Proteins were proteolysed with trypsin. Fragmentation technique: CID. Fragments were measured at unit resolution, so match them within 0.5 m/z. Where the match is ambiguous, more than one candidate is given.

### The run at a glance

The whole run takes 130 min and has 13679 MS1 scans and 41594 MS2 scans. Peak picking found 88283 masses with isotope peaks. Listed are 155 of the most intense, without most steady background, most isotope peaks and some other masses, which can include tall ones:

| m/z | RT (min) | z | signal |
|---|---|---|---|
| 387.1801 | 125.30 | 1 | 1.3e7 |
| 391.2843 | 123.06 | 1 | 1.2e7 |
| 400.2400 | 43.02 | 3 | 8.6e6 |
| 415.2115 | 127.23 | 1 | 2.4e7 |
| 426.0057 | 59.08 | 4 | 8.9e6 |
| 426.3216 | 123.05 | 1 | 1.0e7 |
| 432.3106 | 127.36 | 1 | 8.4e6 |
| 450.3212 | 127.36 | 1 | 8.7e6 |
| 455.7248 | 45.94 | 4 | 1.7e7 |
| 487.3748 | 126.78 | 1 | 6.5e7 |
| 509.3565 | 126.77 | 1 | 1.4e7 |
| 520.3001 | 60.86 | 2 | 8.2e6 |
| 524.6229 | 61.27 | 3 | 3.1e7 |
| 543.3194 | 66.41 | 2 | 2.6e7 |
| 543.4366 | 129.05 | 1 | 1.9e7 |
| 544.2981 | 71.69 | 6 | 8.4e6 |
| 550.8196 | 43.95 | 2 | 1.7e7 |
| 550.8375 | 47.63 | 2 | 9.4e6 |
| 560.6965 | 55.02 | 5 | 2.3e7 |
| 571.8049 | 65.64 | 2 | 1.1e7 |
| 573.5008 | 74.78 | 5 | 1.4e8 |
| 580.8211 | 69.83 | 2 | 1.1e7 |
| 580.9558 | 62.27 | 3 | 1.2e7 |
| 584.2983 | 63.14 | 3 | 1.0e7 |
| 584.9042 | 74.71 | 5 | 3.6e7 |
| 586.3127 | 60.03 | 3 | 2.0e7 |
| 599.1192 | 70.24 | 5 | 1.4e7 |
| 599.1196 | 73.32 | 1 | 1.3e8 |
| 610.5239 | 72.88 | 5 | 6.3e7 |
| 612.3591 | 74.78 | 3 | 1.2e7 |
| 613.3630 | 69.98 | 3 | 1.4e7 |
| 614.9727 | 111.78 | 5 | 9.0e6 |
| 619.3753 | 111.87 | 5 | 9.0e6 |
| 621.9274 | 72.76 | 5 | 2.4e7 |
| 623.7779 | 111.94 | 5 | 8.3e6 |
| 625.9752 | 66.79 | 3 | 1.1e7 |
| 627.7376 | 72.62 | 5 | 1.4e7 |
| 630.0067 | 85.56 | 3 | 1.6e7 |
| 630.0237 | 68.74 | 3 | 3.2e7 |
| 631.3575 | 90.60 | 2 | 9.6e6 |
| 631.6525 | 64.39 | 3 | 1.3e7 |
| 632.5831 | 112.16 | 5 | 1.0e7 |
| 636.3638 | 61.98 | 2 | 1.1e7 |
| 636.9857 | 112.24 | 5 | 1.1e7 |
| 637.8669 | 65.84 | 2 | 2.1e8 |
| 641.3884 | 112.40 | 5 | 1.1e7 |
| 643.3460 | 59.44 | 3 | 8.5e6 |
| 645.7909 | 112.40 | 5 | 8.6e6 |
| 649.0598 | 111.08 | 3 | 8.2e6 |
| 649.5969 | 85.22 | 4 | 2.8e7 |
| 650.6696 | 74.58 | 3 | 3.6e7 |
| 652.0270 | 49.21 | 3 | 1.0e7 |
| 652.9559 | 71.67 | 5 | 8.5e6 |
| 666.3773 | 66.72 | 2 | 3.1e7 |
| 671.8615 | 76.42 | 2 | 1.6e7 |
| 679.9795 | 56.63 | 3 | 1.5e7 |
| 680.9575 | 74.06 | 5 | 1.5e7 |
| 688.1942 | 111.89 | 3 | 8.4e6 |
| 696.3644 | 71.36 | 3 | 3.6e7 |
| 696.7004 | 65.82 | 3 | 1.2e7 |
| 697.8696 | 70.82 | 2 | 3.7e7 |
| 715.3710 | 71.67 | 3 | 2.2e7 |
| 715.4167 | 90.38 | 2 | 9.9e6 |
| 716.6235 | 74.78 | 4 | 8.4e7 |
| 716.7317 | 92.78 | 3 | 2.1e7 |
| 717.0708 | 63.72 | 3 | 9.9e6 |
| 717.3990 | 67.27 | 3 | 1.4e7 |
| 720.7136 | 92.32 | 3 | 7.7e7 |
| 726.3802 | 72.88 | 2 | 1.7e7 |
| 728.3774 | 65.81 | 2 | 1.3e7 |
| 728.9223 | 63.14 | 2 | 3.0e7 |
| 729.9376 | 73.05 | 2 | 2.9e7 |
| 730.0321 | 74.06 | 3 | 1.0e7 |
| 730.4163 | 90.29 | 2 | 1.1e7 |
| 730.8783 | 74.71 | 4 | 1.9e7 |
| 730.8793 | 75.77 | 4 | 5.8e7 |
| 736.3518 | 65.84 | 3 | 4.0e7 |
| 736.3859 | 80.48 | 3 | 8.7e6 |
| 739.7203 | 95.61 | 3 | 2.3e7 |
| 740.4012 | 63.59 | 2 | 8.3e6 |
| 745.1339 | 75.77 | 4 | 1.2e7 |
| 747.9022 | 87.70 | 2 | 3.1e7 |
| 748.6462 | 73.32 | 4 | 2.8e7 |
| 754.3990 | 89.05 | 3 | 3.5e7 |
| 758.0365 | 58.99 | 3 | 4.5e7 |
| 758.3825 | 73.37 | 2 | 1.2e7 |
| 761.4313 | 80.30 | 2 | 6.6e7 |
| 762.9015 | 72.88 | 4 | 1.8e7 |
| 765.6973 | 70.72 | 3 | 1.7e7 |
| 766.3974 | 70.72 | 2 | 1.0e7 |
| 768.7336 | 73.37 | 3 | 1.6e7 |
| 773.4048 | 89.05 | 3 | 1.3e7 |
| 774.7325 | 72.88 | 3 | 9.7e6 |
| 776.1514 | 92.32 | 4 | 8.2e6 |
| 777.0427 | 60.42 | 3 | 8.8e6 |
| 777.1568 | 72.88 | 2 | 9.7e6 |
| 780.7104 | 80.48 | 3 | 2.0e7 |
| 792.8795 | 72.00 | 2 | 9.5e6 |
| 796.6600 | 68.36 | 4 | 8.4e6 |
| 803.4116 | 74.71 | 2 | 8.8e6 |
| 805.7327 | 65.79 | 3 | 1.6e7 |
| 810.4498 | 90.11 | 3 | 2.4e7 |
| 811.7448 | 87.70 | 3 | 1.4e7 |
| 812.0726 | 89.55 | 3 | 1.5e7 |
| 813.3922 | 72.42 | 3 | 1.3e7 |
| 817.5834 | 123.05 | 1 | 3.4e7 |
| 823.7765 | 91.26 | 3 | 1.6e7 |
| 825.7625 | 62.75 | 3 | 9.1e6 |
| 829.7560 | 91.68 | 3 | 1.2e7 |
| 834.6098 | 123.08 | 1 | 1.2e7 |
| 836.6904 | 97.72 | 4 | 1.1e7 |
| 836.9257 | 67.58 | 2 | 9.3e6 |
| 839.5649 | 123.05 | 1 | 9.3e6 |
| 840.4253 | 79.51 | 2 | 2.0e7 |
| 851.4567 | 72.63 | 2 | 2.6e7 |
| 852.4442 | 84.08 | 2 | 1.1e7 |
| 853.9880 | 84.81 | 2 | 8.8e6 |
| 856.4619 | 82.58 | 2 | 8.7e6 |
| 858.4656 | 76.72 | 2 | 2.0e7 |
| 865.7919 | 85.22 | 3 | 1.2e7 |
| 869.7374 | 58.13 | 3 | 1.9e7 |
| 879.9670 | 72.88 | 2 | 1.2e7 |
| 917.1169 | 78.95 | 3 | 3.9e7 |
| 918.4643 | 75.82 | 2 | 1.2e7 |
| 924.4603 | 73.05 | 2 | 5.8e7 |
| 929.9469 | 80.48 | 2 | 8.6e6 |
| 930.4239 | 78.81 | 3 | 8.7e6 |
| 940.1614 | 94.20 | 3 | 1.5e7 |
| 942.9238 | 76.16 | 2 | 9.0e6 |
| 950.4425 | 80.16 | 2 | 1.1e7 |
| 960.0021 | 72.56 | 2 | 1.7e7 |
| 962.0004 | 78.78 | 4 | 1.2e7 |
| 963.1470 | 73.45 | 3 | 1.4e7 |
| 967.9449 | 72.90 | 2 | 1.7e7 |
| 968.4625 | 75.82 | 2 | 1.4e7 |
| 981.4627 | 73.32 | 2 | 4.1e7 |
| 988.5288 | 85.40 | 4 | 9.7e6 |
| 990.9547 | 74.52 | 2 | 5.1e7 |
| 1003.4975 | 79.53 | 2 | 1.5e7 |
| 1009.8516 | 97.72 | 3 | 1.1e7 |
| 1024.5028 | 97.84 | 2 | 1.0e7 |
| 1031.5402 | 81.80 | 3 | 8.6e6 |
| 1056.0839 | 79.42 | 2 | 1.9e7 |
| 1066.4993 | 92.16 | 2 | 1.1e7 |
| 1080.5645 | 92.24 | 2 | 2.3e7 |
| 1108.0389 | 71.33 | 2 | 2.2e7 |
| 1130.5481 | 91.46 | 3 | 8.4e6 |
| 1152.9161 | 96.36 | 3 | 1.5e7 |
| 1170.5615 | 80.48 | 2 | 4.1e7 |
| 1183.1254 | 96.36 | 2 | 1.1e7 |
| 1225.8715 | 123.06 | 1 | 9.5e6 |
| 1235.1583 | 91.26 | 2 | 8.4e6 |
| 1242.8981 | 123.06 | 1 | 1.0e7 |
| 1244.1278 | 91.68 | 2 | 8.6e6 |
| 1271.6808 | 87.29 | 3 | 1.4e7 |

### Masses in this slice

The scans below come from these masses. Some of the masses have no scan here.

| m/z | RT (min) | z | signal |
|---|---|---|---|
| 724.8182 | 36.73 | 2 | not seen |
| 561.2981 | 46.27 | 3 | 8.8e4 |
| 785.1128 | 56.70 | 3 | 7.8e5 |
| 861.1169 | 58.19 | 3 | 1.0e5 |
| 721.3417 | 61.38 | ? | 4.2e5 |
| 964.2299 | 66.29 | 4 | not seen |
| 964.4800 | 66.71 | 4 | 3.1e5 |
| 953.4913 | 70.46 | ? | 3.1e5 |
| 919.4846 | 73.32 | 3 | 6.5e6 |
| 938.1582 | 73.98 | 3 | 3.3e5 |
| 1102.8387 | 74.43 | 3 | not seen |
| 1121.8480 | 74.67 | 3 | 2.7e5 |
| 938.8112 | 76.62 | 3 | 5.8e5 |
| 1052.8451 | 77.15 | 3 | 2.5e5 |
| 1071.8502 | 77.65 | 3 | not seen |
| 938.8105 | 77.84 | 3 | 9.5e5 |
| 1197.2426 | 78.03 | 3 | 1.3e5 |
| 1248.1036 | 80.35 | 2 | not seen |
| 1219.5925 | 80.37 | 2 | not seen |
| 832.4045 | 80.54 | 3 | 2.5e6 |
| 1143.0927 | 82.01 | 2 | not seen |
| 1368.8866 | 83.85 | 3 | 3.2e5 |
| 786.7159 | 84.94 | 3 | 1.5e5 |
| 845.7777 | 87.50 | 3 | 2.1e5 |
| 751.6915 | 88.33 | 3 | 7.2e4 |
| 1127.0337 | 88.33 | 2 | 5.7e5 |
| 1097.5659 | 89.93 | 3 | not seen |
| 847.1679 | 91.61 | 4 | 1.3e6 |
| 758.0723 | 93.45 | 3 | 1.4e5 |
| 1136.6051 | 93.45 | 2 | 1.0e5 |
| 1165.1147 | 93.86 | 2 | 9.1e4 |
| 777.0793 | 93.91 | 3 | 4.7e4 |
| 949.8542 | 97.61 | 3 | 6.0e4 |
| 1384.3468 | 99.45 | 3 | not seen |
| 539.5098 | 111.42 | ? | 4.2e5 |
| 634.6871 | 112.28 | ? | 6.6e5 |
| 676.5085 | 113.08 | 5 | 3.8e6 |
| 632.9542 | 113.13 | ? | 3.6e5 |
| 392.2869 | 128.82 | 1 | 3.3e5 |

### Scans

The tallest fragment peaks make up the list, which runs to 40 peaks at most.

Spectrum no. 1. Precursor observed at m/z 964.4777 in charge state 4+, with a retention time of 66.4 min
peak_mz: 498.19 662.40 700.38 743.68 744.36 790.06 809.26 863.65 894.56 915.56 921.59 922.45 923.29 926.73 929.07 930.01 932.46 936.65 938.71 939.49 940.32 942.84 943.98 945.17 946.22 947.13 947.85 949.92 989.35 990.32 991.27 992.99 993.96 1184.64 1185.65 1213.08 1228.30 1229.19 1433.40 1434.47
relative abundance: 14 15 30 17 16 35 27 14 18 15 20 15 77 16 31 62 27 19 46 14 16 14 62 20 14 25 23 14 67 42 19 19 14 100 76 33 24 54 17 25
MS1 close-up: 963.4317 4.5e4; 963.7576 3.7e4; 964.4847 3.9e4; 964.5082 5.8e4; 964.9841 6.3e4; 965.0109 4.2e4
Fragment matches: [(989.35, "y9"), (700.38, "y13++"), (947.85, "y27+++"), (1184.64, "b22++"), (790.06, "b22+++"), (1228.30, "b23++"), (894.56, "b25+++"), (932.46, "b26+++"), (1433.40, "b27++"), (990.32, "y9 M+1")]
Call: NQNLVGFKLPELSEAAEQDKGVSPELAPAAEEEESK selected as M+1
Estimated confidence: 0.15
Close rivals: NQN[Deamidated]LVGFKLPELSEAAEQDKGVSPELAPAAEEEESK 0.10; N[Deamidated]QNLVGFKLPELSEAAEQDKGVSPELAPAAEEEESK 0.10; NQ[Deamidated]NLVGFKLPELSEAAEQDKGVSPELAPAAEEEESK 0.05

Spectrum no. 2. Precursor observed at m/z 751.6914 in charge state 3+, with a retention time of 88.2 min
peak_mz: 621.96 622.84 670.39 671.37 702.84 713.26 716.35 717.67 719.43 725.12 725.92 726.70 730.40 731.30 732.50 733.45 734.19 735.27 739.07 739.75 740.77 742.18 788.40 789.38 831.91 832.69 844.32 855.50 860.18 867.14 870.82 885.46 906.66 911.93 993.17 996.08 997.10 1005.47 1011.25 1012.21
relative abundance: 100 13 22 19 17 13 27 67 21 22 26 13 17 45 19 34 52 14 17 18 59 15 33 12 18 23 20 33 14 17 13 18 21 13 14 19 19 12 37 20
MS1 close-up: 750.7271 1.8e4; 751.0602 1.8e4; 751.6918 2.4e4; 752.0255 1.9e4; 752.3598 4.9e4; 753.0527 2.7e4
Fragment matches: [(731.30, "y6"), (788.40, "y7"), (621.96, "y11++"), (1011.25, "b8"), (733.45, "b12++"), (732.50, "y6 M+1"), (789.38, "y7 M+1"), (1012.21, "b8 M+1")]
Call: EEEFDFDVPEDLGPLQFVK
Estimated confidence: 0.90

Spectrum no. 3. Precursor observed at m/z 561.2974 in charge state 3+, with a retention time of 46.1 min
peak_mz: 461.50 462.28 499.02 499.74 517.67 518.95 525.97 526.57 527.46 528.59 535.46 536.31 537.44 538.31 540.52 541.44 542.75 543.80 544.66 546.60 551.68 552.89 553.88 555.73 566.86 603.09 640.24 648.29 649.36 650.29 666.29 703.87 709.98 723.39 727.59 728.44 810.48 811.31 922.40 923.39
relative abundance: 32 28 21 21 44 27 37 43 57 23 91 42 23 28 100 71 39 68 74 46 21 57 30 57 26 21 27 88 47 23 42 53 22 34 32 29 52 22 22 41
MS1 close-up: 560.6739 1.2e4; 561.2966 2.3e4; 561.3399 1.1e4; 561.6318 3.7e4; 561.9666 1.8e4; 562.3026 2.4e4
Fragment matches: -
Call: unknown

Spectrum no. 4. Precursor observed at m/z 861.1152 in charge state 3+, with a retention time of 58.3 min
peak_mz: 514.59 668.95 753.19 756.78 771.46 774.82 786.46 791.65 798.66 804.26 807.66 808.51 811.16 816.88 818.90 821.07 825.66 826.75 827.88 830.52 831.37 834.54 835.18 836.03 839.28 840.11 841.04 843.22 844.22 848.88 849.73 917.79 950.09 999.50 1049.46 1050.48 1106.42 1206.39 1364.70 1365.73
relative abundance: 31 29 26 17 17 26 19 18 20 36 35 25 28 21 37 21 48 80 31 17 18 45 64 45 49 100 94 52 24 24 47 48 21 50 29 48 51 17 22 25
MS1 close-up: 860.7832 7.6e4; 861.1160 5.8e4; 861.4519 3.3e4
Fragment matches: [(849.73, "y15++"), (917.79, "y16++"), (999.50, "y17++"), (1050.48, "y18++"), (1106.42, "y19++"), (1206.39, "y21++"), (835.18, "b15++")]
Call: AVAQLTYHSLC[Carbamidomethyl]PPDDLAN[Deamidated]RGLLR
Estimated confidence: 0.40
Close rivals: AVAQLTYHSLC[Carbamidomethyl]PPDDLANRGLLR selected as M+1 0.25; AVAQ[Deamidated]LTYHSLC[Carbamidomethyl]PPDDLANRGLLR 0.05

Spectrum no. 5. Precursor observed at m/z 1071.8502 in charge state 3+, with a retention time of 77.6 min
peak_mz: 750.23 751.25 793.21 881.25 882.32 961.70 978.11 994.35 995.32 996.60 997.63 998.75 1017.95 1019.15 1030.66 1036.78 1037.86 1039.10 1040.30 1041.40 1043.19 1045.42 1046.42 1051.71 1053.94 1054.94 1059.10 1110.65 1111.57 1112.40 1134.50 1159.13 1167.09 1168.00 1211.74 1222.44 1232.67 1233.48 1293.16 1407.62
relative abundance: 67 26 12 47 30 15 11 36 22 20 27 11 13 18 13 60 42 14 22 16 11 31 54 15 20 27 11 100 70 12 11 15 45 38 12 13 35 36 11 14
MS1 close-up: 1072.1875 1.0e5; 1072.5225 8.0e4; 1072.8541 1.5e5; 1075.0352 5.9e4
Fragment matches: [(750.23, "y6"), (881.25, "y7"), (994.35, "y8"), (793.21, "b7"), (961.70, "b17++"), (1053.94, "b19++"), (1110.65, "b20++"), (1167.09, "b21++"), (1232.67, "b22++"), (751.25, "y6 M+1"), (882.32, "y7 M+1"), (995.32, "y8 M+1")]
Call: [Carbamidomethyl]-VVLHDGDPNEPVSDYINANIIMPEFETK
Estimated confidence: 0.25

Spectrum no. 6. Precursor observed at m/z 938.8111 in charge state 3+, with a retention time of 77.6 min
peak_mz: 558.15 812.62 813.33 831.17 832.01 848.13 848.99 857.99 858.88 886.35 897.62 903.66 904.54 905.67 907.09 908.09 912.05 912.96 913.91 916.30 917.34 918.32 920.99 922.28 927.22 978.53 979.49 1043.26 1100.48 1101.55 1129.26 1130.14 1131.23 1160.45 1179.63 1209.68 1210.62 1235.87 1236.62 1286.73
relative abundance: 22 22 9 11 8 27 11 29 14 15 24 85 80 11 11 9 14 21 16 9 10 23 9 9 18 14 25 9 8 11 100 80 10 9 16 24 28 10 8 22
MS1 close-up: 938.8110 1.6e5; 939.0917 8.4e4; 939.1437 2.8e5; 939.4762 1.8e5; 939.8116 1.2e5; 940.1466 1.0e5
Fragment matches: [(812.62, "y14++"), (848.13, "y15++"), (978.53, "y18++"), (1043.26, "y19++"), (1129.26, "y21++"), (1235.87, "y23++"), (857.99, "y24+++"), (558.15, "b5"), (916.30, "b9"), (1100.48, "b21++ or y20++")]
Call: [Carbamidomethyl]-DATNVGDEGGFAPNILENKEALELLK
Estimated confidence: 0.35

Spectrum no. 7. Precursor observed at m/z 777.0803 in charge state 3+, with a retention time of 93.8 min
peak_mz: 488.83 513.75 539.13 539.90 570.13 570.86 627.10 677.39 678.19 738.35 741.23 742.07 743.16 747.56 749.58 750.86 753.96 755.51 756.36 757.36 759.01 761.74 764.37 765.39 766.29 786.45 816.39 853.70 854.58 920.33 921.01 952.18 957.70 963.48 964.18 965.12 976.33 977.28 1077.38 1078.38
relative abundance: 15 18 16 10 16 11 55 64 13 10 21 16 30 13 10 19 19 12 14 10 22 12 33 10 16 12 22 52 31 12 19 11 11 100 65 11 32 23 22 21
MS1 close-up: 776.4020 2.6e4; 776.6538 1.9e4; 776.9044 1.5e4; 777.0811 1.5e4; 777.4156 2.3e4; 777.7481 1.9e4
Fragment matches: -
Call: not identified

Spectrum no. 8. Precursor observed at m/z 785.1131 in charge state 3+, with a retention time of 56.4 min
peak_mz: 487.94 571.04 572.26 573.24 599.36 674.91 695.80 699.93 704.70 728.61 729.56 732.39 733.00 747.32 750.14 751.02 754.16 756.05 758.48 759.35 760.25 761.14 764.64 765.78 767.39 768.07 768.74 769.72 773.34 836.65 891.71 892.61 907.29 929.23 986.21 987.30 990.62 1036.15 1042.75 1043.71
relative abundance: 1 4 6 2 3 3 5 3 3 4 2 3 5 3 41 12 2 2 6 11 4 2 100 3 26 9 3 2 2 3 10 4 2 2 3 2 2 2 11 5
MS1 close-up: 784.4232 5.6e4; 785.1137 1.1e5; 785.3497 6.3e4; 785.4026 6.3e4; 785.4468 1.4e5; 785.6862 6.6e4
Fragment matches: [(572.26, "y5"), (836.65, "y14++"), (986.21, "y17++"), (1042.75, "y18++"), (756.05, "b13++"), (891.71, "b15++ or y15-H2O++"), (573.24, "y5 M+1")]
Call: [Carbamidomethyl]-LVINGKPITIFQERDPTNIK
Estimated confidence: 0.35

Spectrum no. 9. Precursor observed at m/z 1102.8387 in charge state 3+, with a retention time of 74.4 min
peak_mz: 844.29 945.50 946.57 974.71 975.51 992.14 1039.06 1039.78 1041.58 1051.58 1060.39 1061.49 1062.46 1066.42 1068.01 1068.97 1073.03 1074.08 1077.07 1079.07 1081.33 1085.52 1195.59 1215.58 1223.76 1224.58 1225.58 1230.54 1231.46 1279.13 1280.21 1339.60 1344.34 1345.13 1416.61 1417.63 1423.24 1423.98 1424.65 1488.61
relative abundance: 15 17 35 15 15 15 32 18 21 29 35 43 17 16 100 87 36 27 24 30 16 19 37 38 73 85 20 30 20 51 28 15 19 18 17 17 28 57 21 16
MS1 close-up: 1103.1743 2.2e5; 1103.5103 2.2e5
Fragment matches: [(945.50, "y8"), (1060.39, "y9"), (1230.54, "y11"), (1416.61, "y13"), (1073.03, "y21++"), (1223.76, "y24++"), (1344.34, "y26++"), (974.71, "b21++"), (1039.06, "b22++"), (844.29, "b9-NH3"), (1423.24, "y28++ or b29-H2O++"), (1231.46, "y11 M+1"), (1417.63, "y13 M+1")]
Call: GGAFEGTLQGPFGHGYGEGAGEGIDDAEWVVAR
Estimated confidence: 0.90

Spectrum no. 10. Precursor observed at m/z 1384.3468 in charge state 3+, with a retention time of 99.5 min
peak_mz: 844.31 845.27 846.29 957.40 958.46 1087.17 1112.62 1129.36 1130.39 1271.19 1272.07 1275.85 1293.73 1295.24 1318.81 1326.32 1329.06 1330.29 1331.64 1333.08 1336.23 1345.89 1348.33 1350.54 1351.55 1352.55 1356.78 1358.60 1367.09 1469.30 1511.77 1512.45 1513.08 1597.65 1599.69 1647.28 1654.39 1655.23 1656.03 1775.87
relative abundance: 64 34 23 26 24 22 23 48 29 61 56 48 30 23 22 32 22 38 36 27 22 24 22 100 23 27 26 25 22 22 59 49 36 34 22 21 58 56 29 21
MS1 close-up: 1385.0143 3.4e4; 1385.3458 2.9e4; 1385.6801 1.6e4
Fragment matches: [(844.31, "y8"), (957.40, "y9"), (1511.77, "y27++"), (1775.87, "y32++"), (1129.36, "b10"), (1112.62, "b19++"), (1597.65, "b28++"), (1654.39, "b29++"), (1329.06, "y24-NH3++ or y24-H2O++"), (845.27, "y8 M+1"), (1130.39, "b10 M+1")]
Call: NNIEMVEEGISTC[Carbamidomethyl]ENLQDFLLSSNSLQQLPETIGSLK
Estimated confidence: 0.60

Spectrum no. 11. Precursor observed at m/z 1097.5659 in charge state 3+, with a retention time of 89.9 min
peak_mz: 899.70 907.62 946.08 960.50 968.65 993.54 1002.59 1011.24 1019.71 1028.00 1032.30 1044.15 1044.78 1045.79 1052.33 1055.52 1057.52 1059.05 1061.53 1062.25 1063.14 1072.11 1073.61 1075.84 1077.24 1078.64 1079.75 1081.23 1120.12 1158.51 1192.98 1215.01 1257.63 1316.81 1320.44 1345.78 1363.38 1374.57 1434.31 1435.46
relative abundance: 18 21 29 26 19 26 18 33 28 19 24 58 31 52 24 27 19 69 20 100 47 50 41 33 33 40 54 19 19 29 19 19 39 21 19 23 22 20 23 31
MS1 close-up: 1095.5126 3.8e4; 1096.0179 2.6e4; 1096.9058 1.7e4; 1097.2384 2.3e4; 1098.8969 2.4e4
Fragment matches: [(1078.64, "y9"), (1316.81, "y24++"), (907.62, "b17++"), (1434.31, "b27++"), (960.50, "y8-NH3"), (1061.53, "y9-NH3"), (1345.78, "y12-H2O")]
Call: VAVC[Carbamidomethyl]DIPPRGLNMAATFLGNNTAIQELFTR selected as M+1
Estimated confidence: 0.60

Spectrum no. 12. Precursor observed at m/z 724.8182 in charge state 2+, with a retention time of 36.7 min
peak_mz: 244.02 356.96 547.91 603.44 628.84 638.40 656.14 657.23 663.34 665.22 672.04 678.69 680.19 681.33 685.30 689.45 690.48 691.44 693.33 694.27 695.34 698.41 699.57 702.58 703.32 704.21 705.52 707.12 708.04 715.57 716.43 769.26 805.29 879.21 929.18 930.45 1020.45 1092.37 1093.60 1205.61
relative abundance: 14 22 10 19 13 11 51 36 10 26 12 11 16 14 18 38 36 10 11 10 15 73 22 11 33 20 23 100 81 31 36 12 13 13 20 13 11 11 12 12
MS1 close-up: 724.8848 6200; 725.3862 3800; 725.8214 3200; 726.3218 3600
Fragment matches: [(656.14, "y5"), (769.26, "y6"), (929.18, "y7"), (1092.37, "y8"), (1205.61, "y9"), (603.44, "y9++"), (244.02, "b2"), (356.96, "b3"), (680.19, "b5"), (715.57, "p-H2O++")]
Call: [Carbamidomethyl]-GELYC[Carbamidomethyl]LPC[Carbamidomethyl]HDK
Estimated confidence: 0.45
Close rivals: GE[Carbamidomethyl]LYC[Carbamidomethyl]LPC[Carbamidomethyl]HDK 0.20

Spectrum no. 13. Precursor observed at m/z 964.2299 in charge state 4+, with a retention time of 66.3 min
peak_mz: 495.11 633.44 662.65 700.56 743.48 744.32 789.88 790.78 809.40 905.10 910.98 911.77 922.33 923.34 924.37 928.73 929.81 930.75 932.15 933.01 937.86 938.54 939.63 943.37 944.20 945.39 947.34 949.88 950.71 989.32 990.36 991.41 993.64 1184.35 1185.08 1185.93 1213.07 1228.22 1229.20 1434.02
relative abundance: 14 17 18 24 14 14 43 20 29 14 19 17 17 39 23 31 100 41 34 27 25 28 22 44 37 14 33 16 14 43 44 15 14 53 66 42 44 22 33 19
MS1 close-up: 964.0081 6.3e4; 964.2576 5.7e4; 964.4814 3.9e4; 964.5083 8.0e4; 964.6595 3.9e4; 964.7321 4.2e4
Fragment matches: [(989.32, "y9"), (700.56, "y13++"), (943.37, "y18++"), (1185.08, "b22++"), (1228.22, "b23++"), (932.15, "b26+++")]
Call: NQNLVGFKLPELSEAAEQDKGVSPELAPAAEEEESK
Estimated confidence: 0.60

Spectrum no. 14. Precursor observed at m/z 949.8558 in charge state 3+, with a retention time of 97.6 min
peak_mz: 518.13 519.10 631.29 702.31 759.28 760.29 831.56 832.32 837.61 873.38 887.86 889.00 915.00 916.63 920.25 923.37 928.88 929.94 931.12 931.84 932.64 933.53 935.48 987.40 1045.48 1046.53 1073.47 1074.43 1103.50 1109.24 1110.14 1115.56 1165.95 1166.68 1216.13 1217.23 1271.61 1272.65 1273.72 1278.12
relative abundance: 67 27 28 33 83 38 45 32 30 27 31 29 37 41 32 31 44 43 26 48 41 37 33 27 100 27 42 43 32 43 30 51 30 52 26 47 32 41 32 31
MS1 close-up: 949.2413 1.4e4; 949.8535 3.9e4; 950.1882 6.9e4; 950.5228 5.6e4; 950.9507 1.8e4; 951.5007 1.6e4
Fragment matches: [(518.13, "y4"), (631.29, "y5"), (702.31, "y6"), (759.28, "y7"), (1073.47, "y10"), (873.38, "y17++"), (923.37, "y18++"), (1103.50, "b9"), (831.56, "b15++"), (887.86, "b16++"), (931.84, "b17++"), (1045.48, "b19++"), (1109.24, "b21++"), (1165.95, "b22++"), (1216.13, "b23++"), (1271.61, "b24-H2O++ or b11-H2O"), (519.10, "y4 M+1"), (760.29, "y7 M+1")]
Call: [Carbamidomethyl]-LLLYSNQLTSVDSGLLSNLGALTELR
Estimated confidence: 0.30

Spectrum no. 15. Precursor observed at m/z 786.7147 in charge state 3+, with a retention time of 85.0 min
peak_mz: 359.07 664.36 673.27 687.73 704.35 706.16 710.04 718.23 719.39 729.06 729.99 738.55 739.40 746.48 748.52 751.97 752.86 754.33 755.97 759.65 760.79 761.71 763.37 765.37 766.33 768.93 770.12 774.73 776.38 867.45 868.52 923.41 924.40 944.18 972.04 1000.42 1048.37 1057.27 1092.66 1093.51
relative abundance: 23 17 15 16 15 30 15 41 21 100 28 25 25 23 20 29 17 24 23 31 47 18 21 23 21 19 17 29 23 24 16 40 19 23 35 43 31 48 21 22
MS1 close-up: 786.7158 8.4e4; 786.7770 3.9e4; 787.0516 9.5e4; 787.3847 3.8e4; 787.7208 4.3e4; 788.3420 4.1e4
Fragment matches: [(359.07, "y3"), (763.37, "y6"), (923.41, "y7"), (1093.51, "y9"), (664.36, "y11++"), (718.23, "b12++"), (944.18, "b15++"), (1000.42, "b16++"), (1057.27, "b17++"), (1092.66, "b18++"), (765.37, "b6-H2O"), (924.40, "y7 M+1")]
Call: SFDNRYFTFSGIC[Carbamidomethyl]QYLLAR
Estimated confidence: 0.90

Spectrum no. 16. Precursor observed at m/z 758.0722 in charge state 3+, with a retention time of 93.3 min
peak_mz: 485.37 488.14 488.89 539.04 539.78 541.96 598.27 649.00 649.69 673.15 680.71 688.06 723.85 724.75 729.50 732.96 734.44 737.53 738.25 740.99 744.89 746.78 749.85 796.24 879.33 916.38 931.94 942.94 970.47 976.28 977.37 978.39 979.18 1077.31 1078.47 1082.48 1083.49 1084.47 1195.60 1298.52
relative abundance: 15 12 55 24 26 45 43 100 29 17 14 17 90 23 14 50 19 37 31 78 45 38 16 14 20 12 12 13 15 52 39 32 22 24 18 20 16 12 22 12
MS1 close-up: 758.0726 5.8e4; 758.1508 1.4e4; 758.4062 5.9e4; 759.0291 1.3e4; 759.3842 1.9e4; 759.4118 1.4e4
Fragment matches: [(879.33, "y7"), (976.28, "y8"), (1077.31, "y9"), (688.06, "y12++"), (744.89, "y13++"), (485.37, "b9++"), (1082.48, "b10"), (541.96, "b10++"), (1195.60, "b11"), (598.27, "b11++"), (649.00, "b12++"), (732.96, "b14++"), (723.85, "b14-H2O++"), (977.37, "y8 M+1"), (1078.47, "y9 M+1"), (1083.49, "b10 M+1")]
Call: VGC[Carbamidomethyl]LQLINALITPAEELDFR
Estimated confidence: 0.90

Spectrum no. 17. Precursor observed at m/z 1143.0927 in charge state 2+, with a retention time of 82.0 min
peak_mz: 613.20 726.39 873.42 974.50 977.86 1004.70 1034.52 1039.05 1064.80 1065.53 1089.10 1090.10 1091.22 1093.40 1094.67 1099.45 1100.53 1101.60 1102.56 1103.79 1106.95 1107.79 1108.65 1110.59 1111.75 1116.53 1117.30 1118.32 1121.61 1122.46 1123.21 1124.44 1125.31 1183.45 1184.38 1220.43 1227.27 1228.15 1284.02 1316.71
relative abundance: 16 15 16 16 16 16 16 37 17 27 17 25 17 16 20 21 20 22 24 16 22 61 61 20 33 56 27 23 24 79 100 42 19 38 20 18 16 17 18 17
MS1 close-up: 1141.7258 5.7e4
Fragment matches: [(1183.45, "y10"), (613.20, "b5"), (726.39, "b6"), (974.50, "b8"), (1102.56, "b9"), (873.42, "y7 or b7"), (1184.38, "y10 M+1")]
Call: [Carbamidomethyl]-DIVEVLFTQPNVELNQQNK
Estimated confidence: 0.35

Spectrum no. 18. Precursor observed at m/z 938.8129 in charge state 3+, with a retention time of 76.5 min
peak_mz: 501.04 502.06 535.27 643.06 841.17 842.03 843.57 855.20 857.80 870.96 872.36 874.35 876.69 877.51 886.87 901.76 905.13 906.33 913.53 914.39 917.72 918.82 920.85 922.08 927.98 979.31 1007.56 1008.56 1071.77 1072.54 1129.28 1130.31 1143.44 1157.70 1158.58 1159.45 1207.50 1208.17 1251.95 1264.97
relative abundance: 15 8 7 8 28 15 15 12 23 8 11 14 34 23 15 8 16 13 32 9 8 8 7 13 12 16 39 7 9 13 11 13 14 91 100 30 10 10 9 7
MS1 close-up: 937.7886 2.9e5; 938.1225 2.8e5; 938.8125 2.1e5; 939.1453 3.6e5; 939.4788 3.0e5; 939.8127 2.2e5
Fragment matches: [(872.36, "y7"), (841.17, "y14++"), (876.69, "y15++"), (1071.77, "y19++"), (1129.28, "y20++"), (1157.70, "y21++"), (1207.50, "y22++"), (501.04, "y8++ or b5")]
Call: DATNVGDEGGFAPNILENKE[Carbamidomethyl]ALELLK
Estimated confidence: 0.15
Close rivals: DATNVGDEGGFAPNILENKEALE[Carbamidomethyl]LLK 0.10; DATNVGDEGGFAPNILE[Carbamidomethyl]NKEALELLK 0.05

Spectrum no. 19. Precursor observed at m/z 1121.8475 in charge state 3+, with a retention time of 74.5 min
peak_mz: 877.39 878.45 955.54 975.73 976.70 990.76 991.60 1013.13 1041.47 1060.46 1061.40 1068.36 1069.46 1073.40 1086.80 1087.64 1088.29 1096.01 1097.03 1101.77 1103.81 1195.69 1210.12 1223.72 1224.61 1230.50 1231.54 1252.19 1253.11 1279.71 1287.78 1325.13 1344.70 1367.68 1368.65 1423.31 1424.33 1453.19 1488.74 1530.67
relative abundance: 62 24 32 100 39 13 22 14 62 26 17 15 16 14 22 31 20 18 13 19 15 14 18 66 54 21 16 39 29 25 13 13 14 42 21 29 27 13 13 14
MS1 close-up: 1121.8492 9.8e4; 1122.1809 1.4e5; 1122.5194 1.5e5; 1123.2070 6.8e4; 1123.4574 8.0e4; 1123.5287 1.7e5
Fragment matches: [(1060.46, "y9"), (1230.50, "y11"), (975.73, "y19++"), (1073.40, "y21++"), (1223.72, "y24++"), (1287.78, "y25++"), (1423.31, "y28++"), (1041.47, "y30+++"), (1096.01, "b23++"), (1210.12, "b25++"), (1367.68, "b28++"), (1061.40, "y9 M+1"), (1231.54, "y11 M+1")]
Call: [Carbamidomethyl]-GGAFEGTLQGPFGHGYGEGAGEGIDDAEWVVAR
Estimated confidence: 0.20
Close rivals: GGAFEGTLQGPFGH[Carbamidomethyl]GYGEGAGEGIDDAEWVVAR 0.05

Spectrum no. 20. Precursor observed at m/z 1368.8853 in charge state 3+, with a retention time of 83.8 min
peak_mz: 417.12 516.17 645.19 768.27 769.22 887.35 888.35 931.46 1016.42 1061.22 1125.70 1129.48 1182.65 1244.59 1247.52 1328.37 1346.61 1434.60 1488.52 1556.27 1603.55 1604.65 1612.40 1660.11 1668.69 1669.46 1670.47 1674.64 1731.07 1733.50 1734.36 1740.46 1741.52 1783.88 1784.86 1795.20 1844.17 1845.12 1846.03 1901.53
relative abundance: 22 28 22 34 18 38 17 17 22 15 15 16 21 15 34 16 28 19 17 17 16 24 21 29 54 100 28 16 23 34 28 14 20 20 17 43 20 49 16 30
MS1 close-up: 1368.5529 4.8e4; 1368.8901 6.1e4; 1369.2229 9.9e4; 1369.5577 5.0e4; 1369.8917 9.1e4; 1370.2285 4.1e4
Fragment matches: [(417.12, "y3"), (516.17, "y4"), (645.19, "y5"), (887.35, "y7"), (1016.42, "y8"), (1129.48, "y9"), (1244.59, "y10"), (1603.55, "y13"), (931.46, "y15++"), (1182.65, "y19++"), (1668.69, "y27++"), (1733.50, "y28++"), (1783.88, "y29++"), (1612.40, "b13"), (1741.52, "b14"), (1731.07, "b28++"), (1795.20, "b29++"), (1845.12, "b30++"), (1901.53, "b31++"), (1488.52, "y12 or b24++"), (1660.11, "y27-NH3++ or y27-H2O++"), (888.35, "y7 M+1")]
Call: YQ[Deamidated]FVTEPEDEEDEEDEEEEEDDEDLEELEVLER
Estimated confidence: 0.30
Close rivals: YQFVTEPEDEEDEEDEEEEEDDEDLEELEVLER selected as M+1 0.10

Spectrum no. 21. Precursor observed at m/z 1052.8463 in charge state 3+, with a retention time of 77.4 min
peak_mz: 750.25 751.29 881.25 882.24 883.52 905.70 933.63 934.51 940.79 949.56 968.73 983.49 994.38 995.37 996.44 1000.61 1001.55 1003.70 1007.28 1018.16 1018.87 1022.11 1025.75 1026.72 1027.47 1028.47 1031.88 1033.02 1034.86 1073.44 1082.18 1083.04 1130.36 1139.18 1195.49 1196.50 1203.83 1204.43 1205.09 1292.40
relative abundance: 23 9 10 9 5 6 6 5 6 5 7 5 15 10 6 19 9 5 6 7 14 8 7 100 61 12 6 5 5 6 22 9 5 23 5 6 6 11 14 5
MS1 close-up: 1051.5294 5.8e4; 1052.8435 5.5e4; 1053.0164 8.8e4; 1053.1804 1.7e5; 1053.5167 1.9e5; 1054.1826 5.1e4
Fragment matches: [(750.25, "y6"), (881.25, "y7"), (994.38, "y8"), (1082.18, "b20++"), (1204.43, "b22++ or y10-NH3"), (751.29, "y6 M+1"), (995.37, "y8 M+1")]
Call: VVLHDGDPNEPVSDYINANIIMPEFETK
Estimated confidence: 0.60

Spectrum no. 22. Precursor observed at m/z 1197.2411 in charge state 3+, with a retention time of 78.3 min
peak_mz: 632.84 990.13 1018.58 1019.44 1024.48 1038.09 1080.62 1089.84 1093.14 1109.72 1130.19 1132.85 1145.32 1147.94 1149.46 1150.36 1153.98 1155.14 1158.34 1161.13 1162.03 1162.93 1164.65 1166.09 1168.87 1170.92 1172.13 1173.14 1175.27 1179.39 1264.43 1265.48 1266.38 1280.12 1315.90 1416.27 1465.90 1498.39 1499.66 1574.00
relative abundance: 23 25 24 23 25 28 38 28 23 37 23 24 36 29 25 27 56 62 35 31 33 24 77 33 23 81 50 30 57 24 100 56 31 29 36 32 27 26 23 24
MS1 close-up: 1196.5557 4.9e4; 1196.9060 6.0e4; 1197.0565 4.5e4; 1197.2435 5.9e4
Fragment matches: [(1264.43, "y11"), (632.84, "y11++"), (1024.48, "y18++"), (1109.72, "y20++"), (1145.32, "y21++"), (1280.12, "y24++"), (1315.90, "y25++"), (1089.84, "b23++"), (1149.46, "y10-H2O"), (1150.36, "y10-NH3"), (1080.62, "b23-H2O++ or y19++"), (1265.48, "y11 M+1")]
Call: VTAGDSEVEAAAQAAGIHDAILSFPEGYETQVGER selected as M+1
Estimated confidence: 0.80
Close rivals: VTAGDSEVEAAAQ[Deamidated]AAGIHDAILSFPEGYETQVGER 0.05

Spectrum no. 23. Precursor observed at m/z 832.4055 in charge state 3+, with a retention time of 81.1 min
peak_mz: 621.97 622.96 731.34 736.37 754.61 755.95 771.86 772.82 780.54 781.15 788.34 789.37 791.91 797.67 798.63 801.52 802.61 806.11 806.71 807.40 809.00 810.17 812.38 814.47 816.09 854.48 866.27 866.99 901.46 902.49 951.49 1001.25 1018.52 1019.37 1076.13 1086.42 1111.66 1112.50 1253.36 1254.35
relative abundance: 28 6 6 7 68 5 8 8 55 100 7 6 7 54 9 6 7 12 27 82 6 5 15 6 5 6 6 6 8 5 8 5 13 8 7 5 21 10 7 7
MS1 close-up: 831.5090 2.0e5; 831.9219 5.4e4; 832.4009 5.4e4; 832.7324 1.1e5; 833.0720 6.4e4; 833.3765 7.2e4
Fragment matches: [(731.34, "y6"), (788.34, "y7"), (901.46, "y8"), (621.97, "y11++"), (802.61, "y14++"), (1253.36, "b10"), (797.67, "b13++"), (854.48, "b14++"), (902.49, "y8 M+1"), (1254.35, "b10 M+1")]
Call: [Carbamidomethyl]-GKEEEFDFDVPEDLGPLQFVK
Estimated confidence: 0.30

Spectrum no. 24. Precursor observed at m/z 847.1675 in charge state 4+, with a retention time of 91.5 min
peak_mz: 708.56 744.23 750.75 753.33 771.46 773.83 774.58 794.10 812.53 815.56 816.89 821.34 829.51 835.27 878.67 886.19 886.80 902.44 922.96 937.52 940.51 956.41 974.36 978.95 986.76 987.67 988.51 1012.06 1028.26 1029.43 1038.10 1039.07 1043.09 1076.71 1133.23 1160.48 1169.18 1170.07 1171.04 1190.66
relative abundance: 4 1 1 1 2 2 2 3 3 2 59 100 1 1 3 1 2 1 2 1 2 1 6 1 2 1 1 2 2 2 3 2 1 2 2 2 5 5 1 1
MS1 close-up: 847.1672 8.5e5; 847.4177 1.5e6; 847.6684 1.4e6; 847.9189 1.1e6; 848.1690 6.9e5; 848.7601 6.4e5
Fragment matches: -
Call: no reliable match

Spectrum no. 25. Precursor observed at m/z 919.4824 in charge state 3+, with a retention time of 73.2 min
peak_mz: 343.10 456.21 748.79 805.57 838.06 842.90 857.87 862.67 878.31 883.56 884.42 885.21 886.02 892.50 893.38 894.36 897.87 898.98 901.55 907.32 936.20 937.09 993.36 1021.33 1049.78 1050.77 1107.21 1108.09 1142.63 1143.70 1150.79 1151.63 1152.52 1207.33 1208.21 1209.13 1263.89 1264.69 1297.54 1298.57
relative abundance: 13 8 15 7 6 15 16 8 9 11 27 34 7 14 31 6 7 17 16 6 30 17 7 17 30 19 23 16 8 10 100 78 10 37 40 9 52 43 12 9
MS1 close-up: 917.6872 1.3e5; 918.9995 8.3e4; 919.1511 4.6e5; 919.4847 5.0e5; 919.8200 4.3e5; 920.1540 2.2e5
Fragment matches: [(862.67, "y17++"), (936.20, "y18++"), (1021.33, "y20++"), (1049.78, "y21++"), (1107.21, "y22++"), (1150.79, "y23++"), (1207.33, "y24++"), (1263.89, "y25++"), (842.90, "y25+++"), (343.10, "b3"), (456.21, "b4")]
Call: TQLISDGGIFDQVVSTGGGGHVQLLTR selected as M+1
Estimated confidence: 0.80
Close rivals: TQLISDGGIFDQ[Deamidated]VVSTGGGGHVQLLTR 0.05

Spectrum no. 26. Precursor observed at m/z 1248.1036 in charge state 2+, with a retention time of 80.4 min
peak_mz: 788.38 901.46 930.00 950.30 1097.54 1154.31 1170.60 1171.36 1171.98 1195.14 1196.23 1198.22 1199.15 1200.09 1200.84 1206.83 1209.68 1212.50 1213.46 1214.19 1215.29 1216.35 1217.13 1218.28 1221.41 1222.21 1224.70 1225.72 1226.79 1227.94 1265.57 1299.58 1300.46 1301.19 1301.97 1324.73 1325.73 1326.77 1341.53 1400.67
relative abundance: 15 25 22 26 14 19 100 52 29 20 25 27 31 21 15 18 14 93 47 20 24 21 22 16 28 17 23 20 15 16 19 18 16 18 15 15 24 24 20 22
Fragment matches: [(788.38, "y7"), (901.46, "y8"), (1341.53, "y12"), (1154.31, "b9")]
Call: [Carbamidomethyl]-GKEEEFDFDVPEDLGPLQFVK
Estimated confidence: 0.15
Close rivals: GKEEEFDFDVPED[Carbamidomethyl]LGPLQFVK 0.05; GKEEEFDFDVPE[Carbamidomethyl]DLGPLQFVK 0.05

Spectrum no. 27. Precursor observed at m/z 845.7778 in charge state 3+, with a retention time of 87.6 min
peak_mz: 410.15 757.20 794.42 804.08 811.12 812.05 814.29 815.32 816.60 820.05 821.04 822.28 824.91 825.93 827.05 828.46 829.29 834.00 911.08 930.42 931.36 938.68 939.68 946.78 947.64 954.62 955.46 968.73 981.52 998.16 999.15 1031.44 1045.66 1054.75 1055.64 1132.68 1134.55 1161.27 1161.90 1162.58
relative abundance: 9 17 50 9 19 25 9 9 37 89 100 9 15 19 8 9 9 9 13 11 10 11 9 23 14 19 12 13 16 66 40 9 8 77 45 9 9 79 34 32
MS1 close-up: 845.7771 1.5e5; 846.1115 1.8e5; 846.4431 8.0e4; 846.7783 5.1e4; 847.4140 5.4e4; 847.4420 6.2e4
Fragment matches: [(930.42, "y8"), (1031.44, "y9"), (911.08, "y16++"), (954.62, "y17++"), (998.16, "y18++"), (1054.75, "y19++"), (1132.68, "y21++"), (1161.27, "y22++"), (946.78, "b19++"), (1045.66, "y19-H2O++"), (410.15, "b5-H2O"), (794.42, "b16-H2O++ or b9-H2O")]
Call: TIGGVISSPELAEDLTGTEILLER with a sodium ion in place of a proton (+21.982 Da); the site is not settled
Estimated confidence: 0.40

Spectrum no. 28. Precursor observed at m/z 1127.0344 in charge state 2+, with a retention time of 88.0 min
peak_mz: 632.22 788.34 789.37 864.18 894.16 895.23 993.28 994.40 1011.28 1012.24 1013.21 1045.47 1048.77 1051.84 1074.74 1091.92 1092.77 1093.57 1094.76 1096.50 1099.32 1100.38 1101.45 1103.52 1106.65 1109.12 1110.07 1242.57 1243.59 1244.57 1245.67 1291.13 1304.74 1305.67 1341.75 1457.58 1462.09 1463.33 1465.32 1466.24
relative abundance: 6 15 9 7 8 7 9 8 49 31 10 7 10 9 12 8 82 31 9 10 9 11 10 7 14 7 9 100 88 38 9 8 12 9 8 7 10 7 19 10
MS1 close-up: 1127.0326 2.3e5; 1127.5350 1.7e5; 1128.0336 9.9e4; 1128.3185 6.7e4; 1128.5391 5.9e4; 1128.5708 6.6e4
Fragment matches: [(788.34, "y7"), (1242.57, "y11"), (1341.75, "y12"), (1011.28, "b8"), (1465.32, "b12"), (632.22, "b5-H2O"), (894.16, "b7-H2O"), (993.28, "b8-H2O"), (789.37, "y7 M+1"), (1012.24, "b8 M+1"), (1243.59, "y11 M+1"), (1466.24, "b12 M+1")]
Call: EEEFDFDVPEDLGPLQFVK
Estimated confidence: 0.60

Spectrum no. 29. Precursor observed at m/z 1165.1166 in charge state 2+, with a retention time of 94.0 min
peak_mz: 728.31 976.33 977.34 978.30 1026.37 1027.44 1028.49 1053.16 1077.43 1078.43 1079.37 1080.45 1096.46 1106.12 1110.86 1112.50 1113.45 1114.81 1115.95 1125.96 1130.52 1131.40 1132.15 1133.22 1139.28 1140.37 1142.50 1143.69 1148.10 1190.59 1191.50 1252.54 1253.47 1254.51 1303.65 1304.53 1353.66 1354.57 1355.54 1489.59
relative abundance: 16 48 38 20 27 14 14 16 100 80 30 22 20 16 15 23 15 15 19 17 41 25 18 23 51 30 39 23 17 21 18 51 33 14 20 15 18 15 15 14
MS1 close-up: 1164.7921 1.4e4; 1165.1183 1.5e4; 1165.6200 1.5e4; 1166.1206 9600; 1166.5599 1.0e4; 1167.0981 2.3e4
Fragment matches: [(976.33, "y8"), (1077.43, "y9"), (1190.59, "y10"), (1303.65, "y11"), (728.31, "b6"), (1026.37, "b9"), (1139.28, "b10"), (1252.54, "b11"), (1353.66, "b12"), (977.34, "y8 M+1"), (1027.44, "b9 M+1"), (1078.43, "y9 M+1"), (1140.37, "b10 M+1"), (1191.50, "y10 M+1"), (1253.47, "b11 M+1"), (1304.53, "y11 M+1"), (1354.57, "b12 M+1")]
Call: [Carbamidomethyl]-VGC[Carbamidomethyl]LQLINALITPAEELDFR
Estimated confidence: 0.40

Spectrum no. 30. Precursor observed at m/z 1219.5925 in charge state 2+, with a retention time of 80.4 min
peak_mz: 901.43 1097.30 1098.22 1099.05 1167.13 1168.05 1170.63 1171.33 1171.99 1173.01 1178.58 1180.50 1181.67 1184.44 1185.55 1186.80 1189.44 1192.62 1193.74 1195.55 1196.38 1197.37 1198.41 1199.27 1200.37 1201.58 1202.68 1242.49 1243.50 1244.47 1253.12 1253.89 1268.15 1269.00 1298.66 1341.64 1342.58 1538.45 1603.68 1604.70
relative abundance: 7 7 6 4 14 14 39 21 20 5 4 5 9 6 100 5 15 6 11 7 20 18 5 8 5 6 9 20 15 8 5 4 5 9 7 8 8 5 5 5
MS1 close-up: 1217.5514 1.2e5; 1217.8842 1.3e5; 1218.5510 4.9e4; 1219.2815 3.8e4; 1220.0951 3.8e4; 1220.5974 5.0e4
Fragment matches: [(901.43, "y8"), (1242.49, "y11"), (1341.64, "y12"), (1603.68, "y14"), (1097.30, "b9"), (1196.38, "b10"), (1197.37, "b10 M+1"), (1243.50, "y11 M+1"), (1342.58, "y12 M+1"), (1604.70, "y14 M+1")]
Call: GKEEEFDFDVPEDLGPLQFVK
Estimated confidence: 0.60

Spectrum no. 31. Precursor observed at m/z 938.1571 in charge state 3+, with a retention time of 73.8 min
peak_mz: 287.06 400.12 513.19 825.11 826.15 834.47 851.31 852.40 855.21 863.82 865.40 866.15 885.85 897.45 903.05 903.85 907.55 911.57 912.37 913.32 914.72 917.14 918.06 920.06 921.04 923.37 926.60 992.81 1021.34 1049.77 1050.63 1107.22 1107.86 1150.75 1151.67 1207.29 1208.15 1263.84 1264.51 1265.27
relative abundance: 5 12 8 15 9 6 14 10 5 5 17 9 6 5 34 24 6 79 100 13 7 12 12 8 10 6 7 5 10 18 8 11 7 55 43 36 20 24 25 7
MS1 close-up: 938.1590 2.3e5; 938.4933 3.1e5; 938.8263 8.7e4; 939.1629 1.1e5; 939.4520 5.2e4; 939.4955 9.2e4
Fragment matches: [(923.37, "y8"), (992.81, "y19++"), (1021.34, "y20++"), (1049.77, "y21++"), (1107.22, "y22++"), (1150.75, "y23++"), (1207.29, "y24++"), (1263.84, "y25++"), (885.85, "y26+++"), (287.06, "b2"), (400.12, "b3"), (513.19, "b4"), (917.14, "b18++")]
Call: [Carbamidomethyl]-TQLISDGGIFDQVVSTGGGGHVQLLTR
Estimated confidence: 0.35

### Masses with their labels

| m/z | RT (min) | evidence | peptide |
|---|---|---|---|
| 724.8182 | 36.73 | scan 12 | [Carbamidomethyl]-GELYC[Carbamidomethyl]LPC[Carbamidomethyl]HDK (only a guess) |
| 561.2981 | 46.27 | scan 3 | unlabelled |
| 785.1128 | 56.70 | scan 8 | [Carbamidomethyl]-LVINGKPITIFQERDPTNIK (only a guess) |
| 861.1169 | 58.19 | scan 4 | AVAQLTYHSLC[Carbamidomethyl]PPDDLAN[Deamidated]RGLLR (only a guess) |
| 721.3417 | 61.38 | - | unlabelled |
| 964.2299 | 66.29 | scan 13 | NQNLVGFKLPELSEAAEQDKGVSPELAPAAEEEESK (uncertain) |
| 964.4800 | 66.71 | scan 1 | NQNLVGFKLPELSEAAEQDKGVSPELAPAAEEEESK selected as M+1 (only a guess) |
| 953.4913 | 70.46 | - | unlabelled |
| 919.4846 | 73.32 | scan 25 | TQLISDGGIFDQVVSTGGGGHVQLLTR selected as M+1 (modification uncertain) |
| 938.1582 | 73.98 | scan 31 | [Carbamidomethyl]-TQLISDGGIFDQVVSTGGGGHVQLLTR (only a guess) |
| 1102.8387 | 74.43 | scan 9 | GGAFEGTLQGPFGHGYGEGAGEGIDDAEWVVAR |
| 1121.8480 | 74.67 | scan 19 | [Carbamidomethyl]-GGAFEGTLQGPFGHGYGEGAGEGIDDAEWVVAR (only a guess) |
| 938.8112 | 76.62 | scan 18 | DATNVGDEGGFAPNILENKE[Carbamidomethyl]ALELLK (only a guess) |
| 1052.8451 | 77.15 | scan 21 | VVLHDGDPNEPVSDYINANIIMPEFETK (uncertain) |
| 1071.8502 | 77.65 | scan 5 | [Carbamidomethyl]-VVLHDGDPNEPVSDYINANIIMPEFETK (only a guess) |
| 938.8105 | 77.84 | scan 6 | [Carbamidomethyl]-DATNVGDEGGFAPNILENKEALELLK (only a guess) |
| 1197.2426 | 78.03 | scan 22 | VTAGDSEVEAAAQAAGIHDAILSFPEGYETQVGER selected as M+1 (uncertain) |
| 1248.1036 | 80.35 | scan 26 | [Carbamidomethyl]-GKEEEFDFDVPEDLGPLQFVK (only a guess) |
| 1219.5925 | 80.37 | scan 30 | GKEEEFDFDVPEDLGPLQFVK (uncertain) |
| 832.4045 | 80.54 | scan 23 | [Carbamidomethyl]-GKEEEFDFDVPEDLGPLQFVK (only a guess) |
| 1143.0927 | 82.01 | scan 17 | [Carbamidomethyl]-DIVEVLFTQPNVELNQQNK (only a guess) |
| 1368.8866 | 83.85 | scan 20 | YQ[Deamidated]FVTEPEDEEDEEDEEEEEDDEDLEELEVLER (only a guess) |
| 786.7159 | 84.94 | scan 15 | SFDNRYFTFSGIC[Carbamidomethyl]QYLLAR |
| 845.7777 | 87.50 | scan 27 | TIGGVISSPELAEDLTGTEILLER with a sodium ion in place of a proton (+21.982 Da) (unlocalised) (only a guess) |
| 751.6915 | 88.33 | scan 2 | EEEFDFDVPEDLGPLQFVK |
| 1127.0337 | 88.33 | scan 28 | EEEFDFDVPEDLGPLQFVK (uncertain) |
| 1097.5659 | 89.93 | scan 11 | VAVC[Carbamidomethyl]DIPPRGLNMAATFLGNNTAIQELFTR selected as M+1 (uncertain) |
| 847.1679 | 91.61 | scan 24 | unlabelled |
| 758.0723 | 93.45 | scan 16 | VGC[Carbamidomethyl]LQLINALITPAEELDFR |
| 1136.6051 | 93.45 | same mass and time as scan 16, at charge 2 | VGC[Carbamidomethyl]LQLINALITPAEELDFR |
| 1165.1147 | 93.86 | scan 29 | [Carbamidomethyl]-VGC[Carbamidomethyl]LQLINALITPAEELDFR (only a guess) |
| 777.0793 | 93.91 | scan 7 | unlabelled |
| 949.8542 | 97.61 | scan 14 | [Carbamidomethyl]-LLLYSNQLTSVDSGLLSNLGALTELR (only a guess) |
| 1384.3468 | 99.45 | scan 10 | NNIEMVEEGISTC[Carbamidomethyl]ENLQDFLLSSNSLQQLPETIGSLK (uncertain) |
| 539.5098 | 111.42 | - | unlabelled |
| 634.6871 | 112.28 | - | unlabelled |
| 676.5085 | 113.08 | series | likely a PEG-type polymer or detergent, in a series 44.026 Da apart in neutral mass |
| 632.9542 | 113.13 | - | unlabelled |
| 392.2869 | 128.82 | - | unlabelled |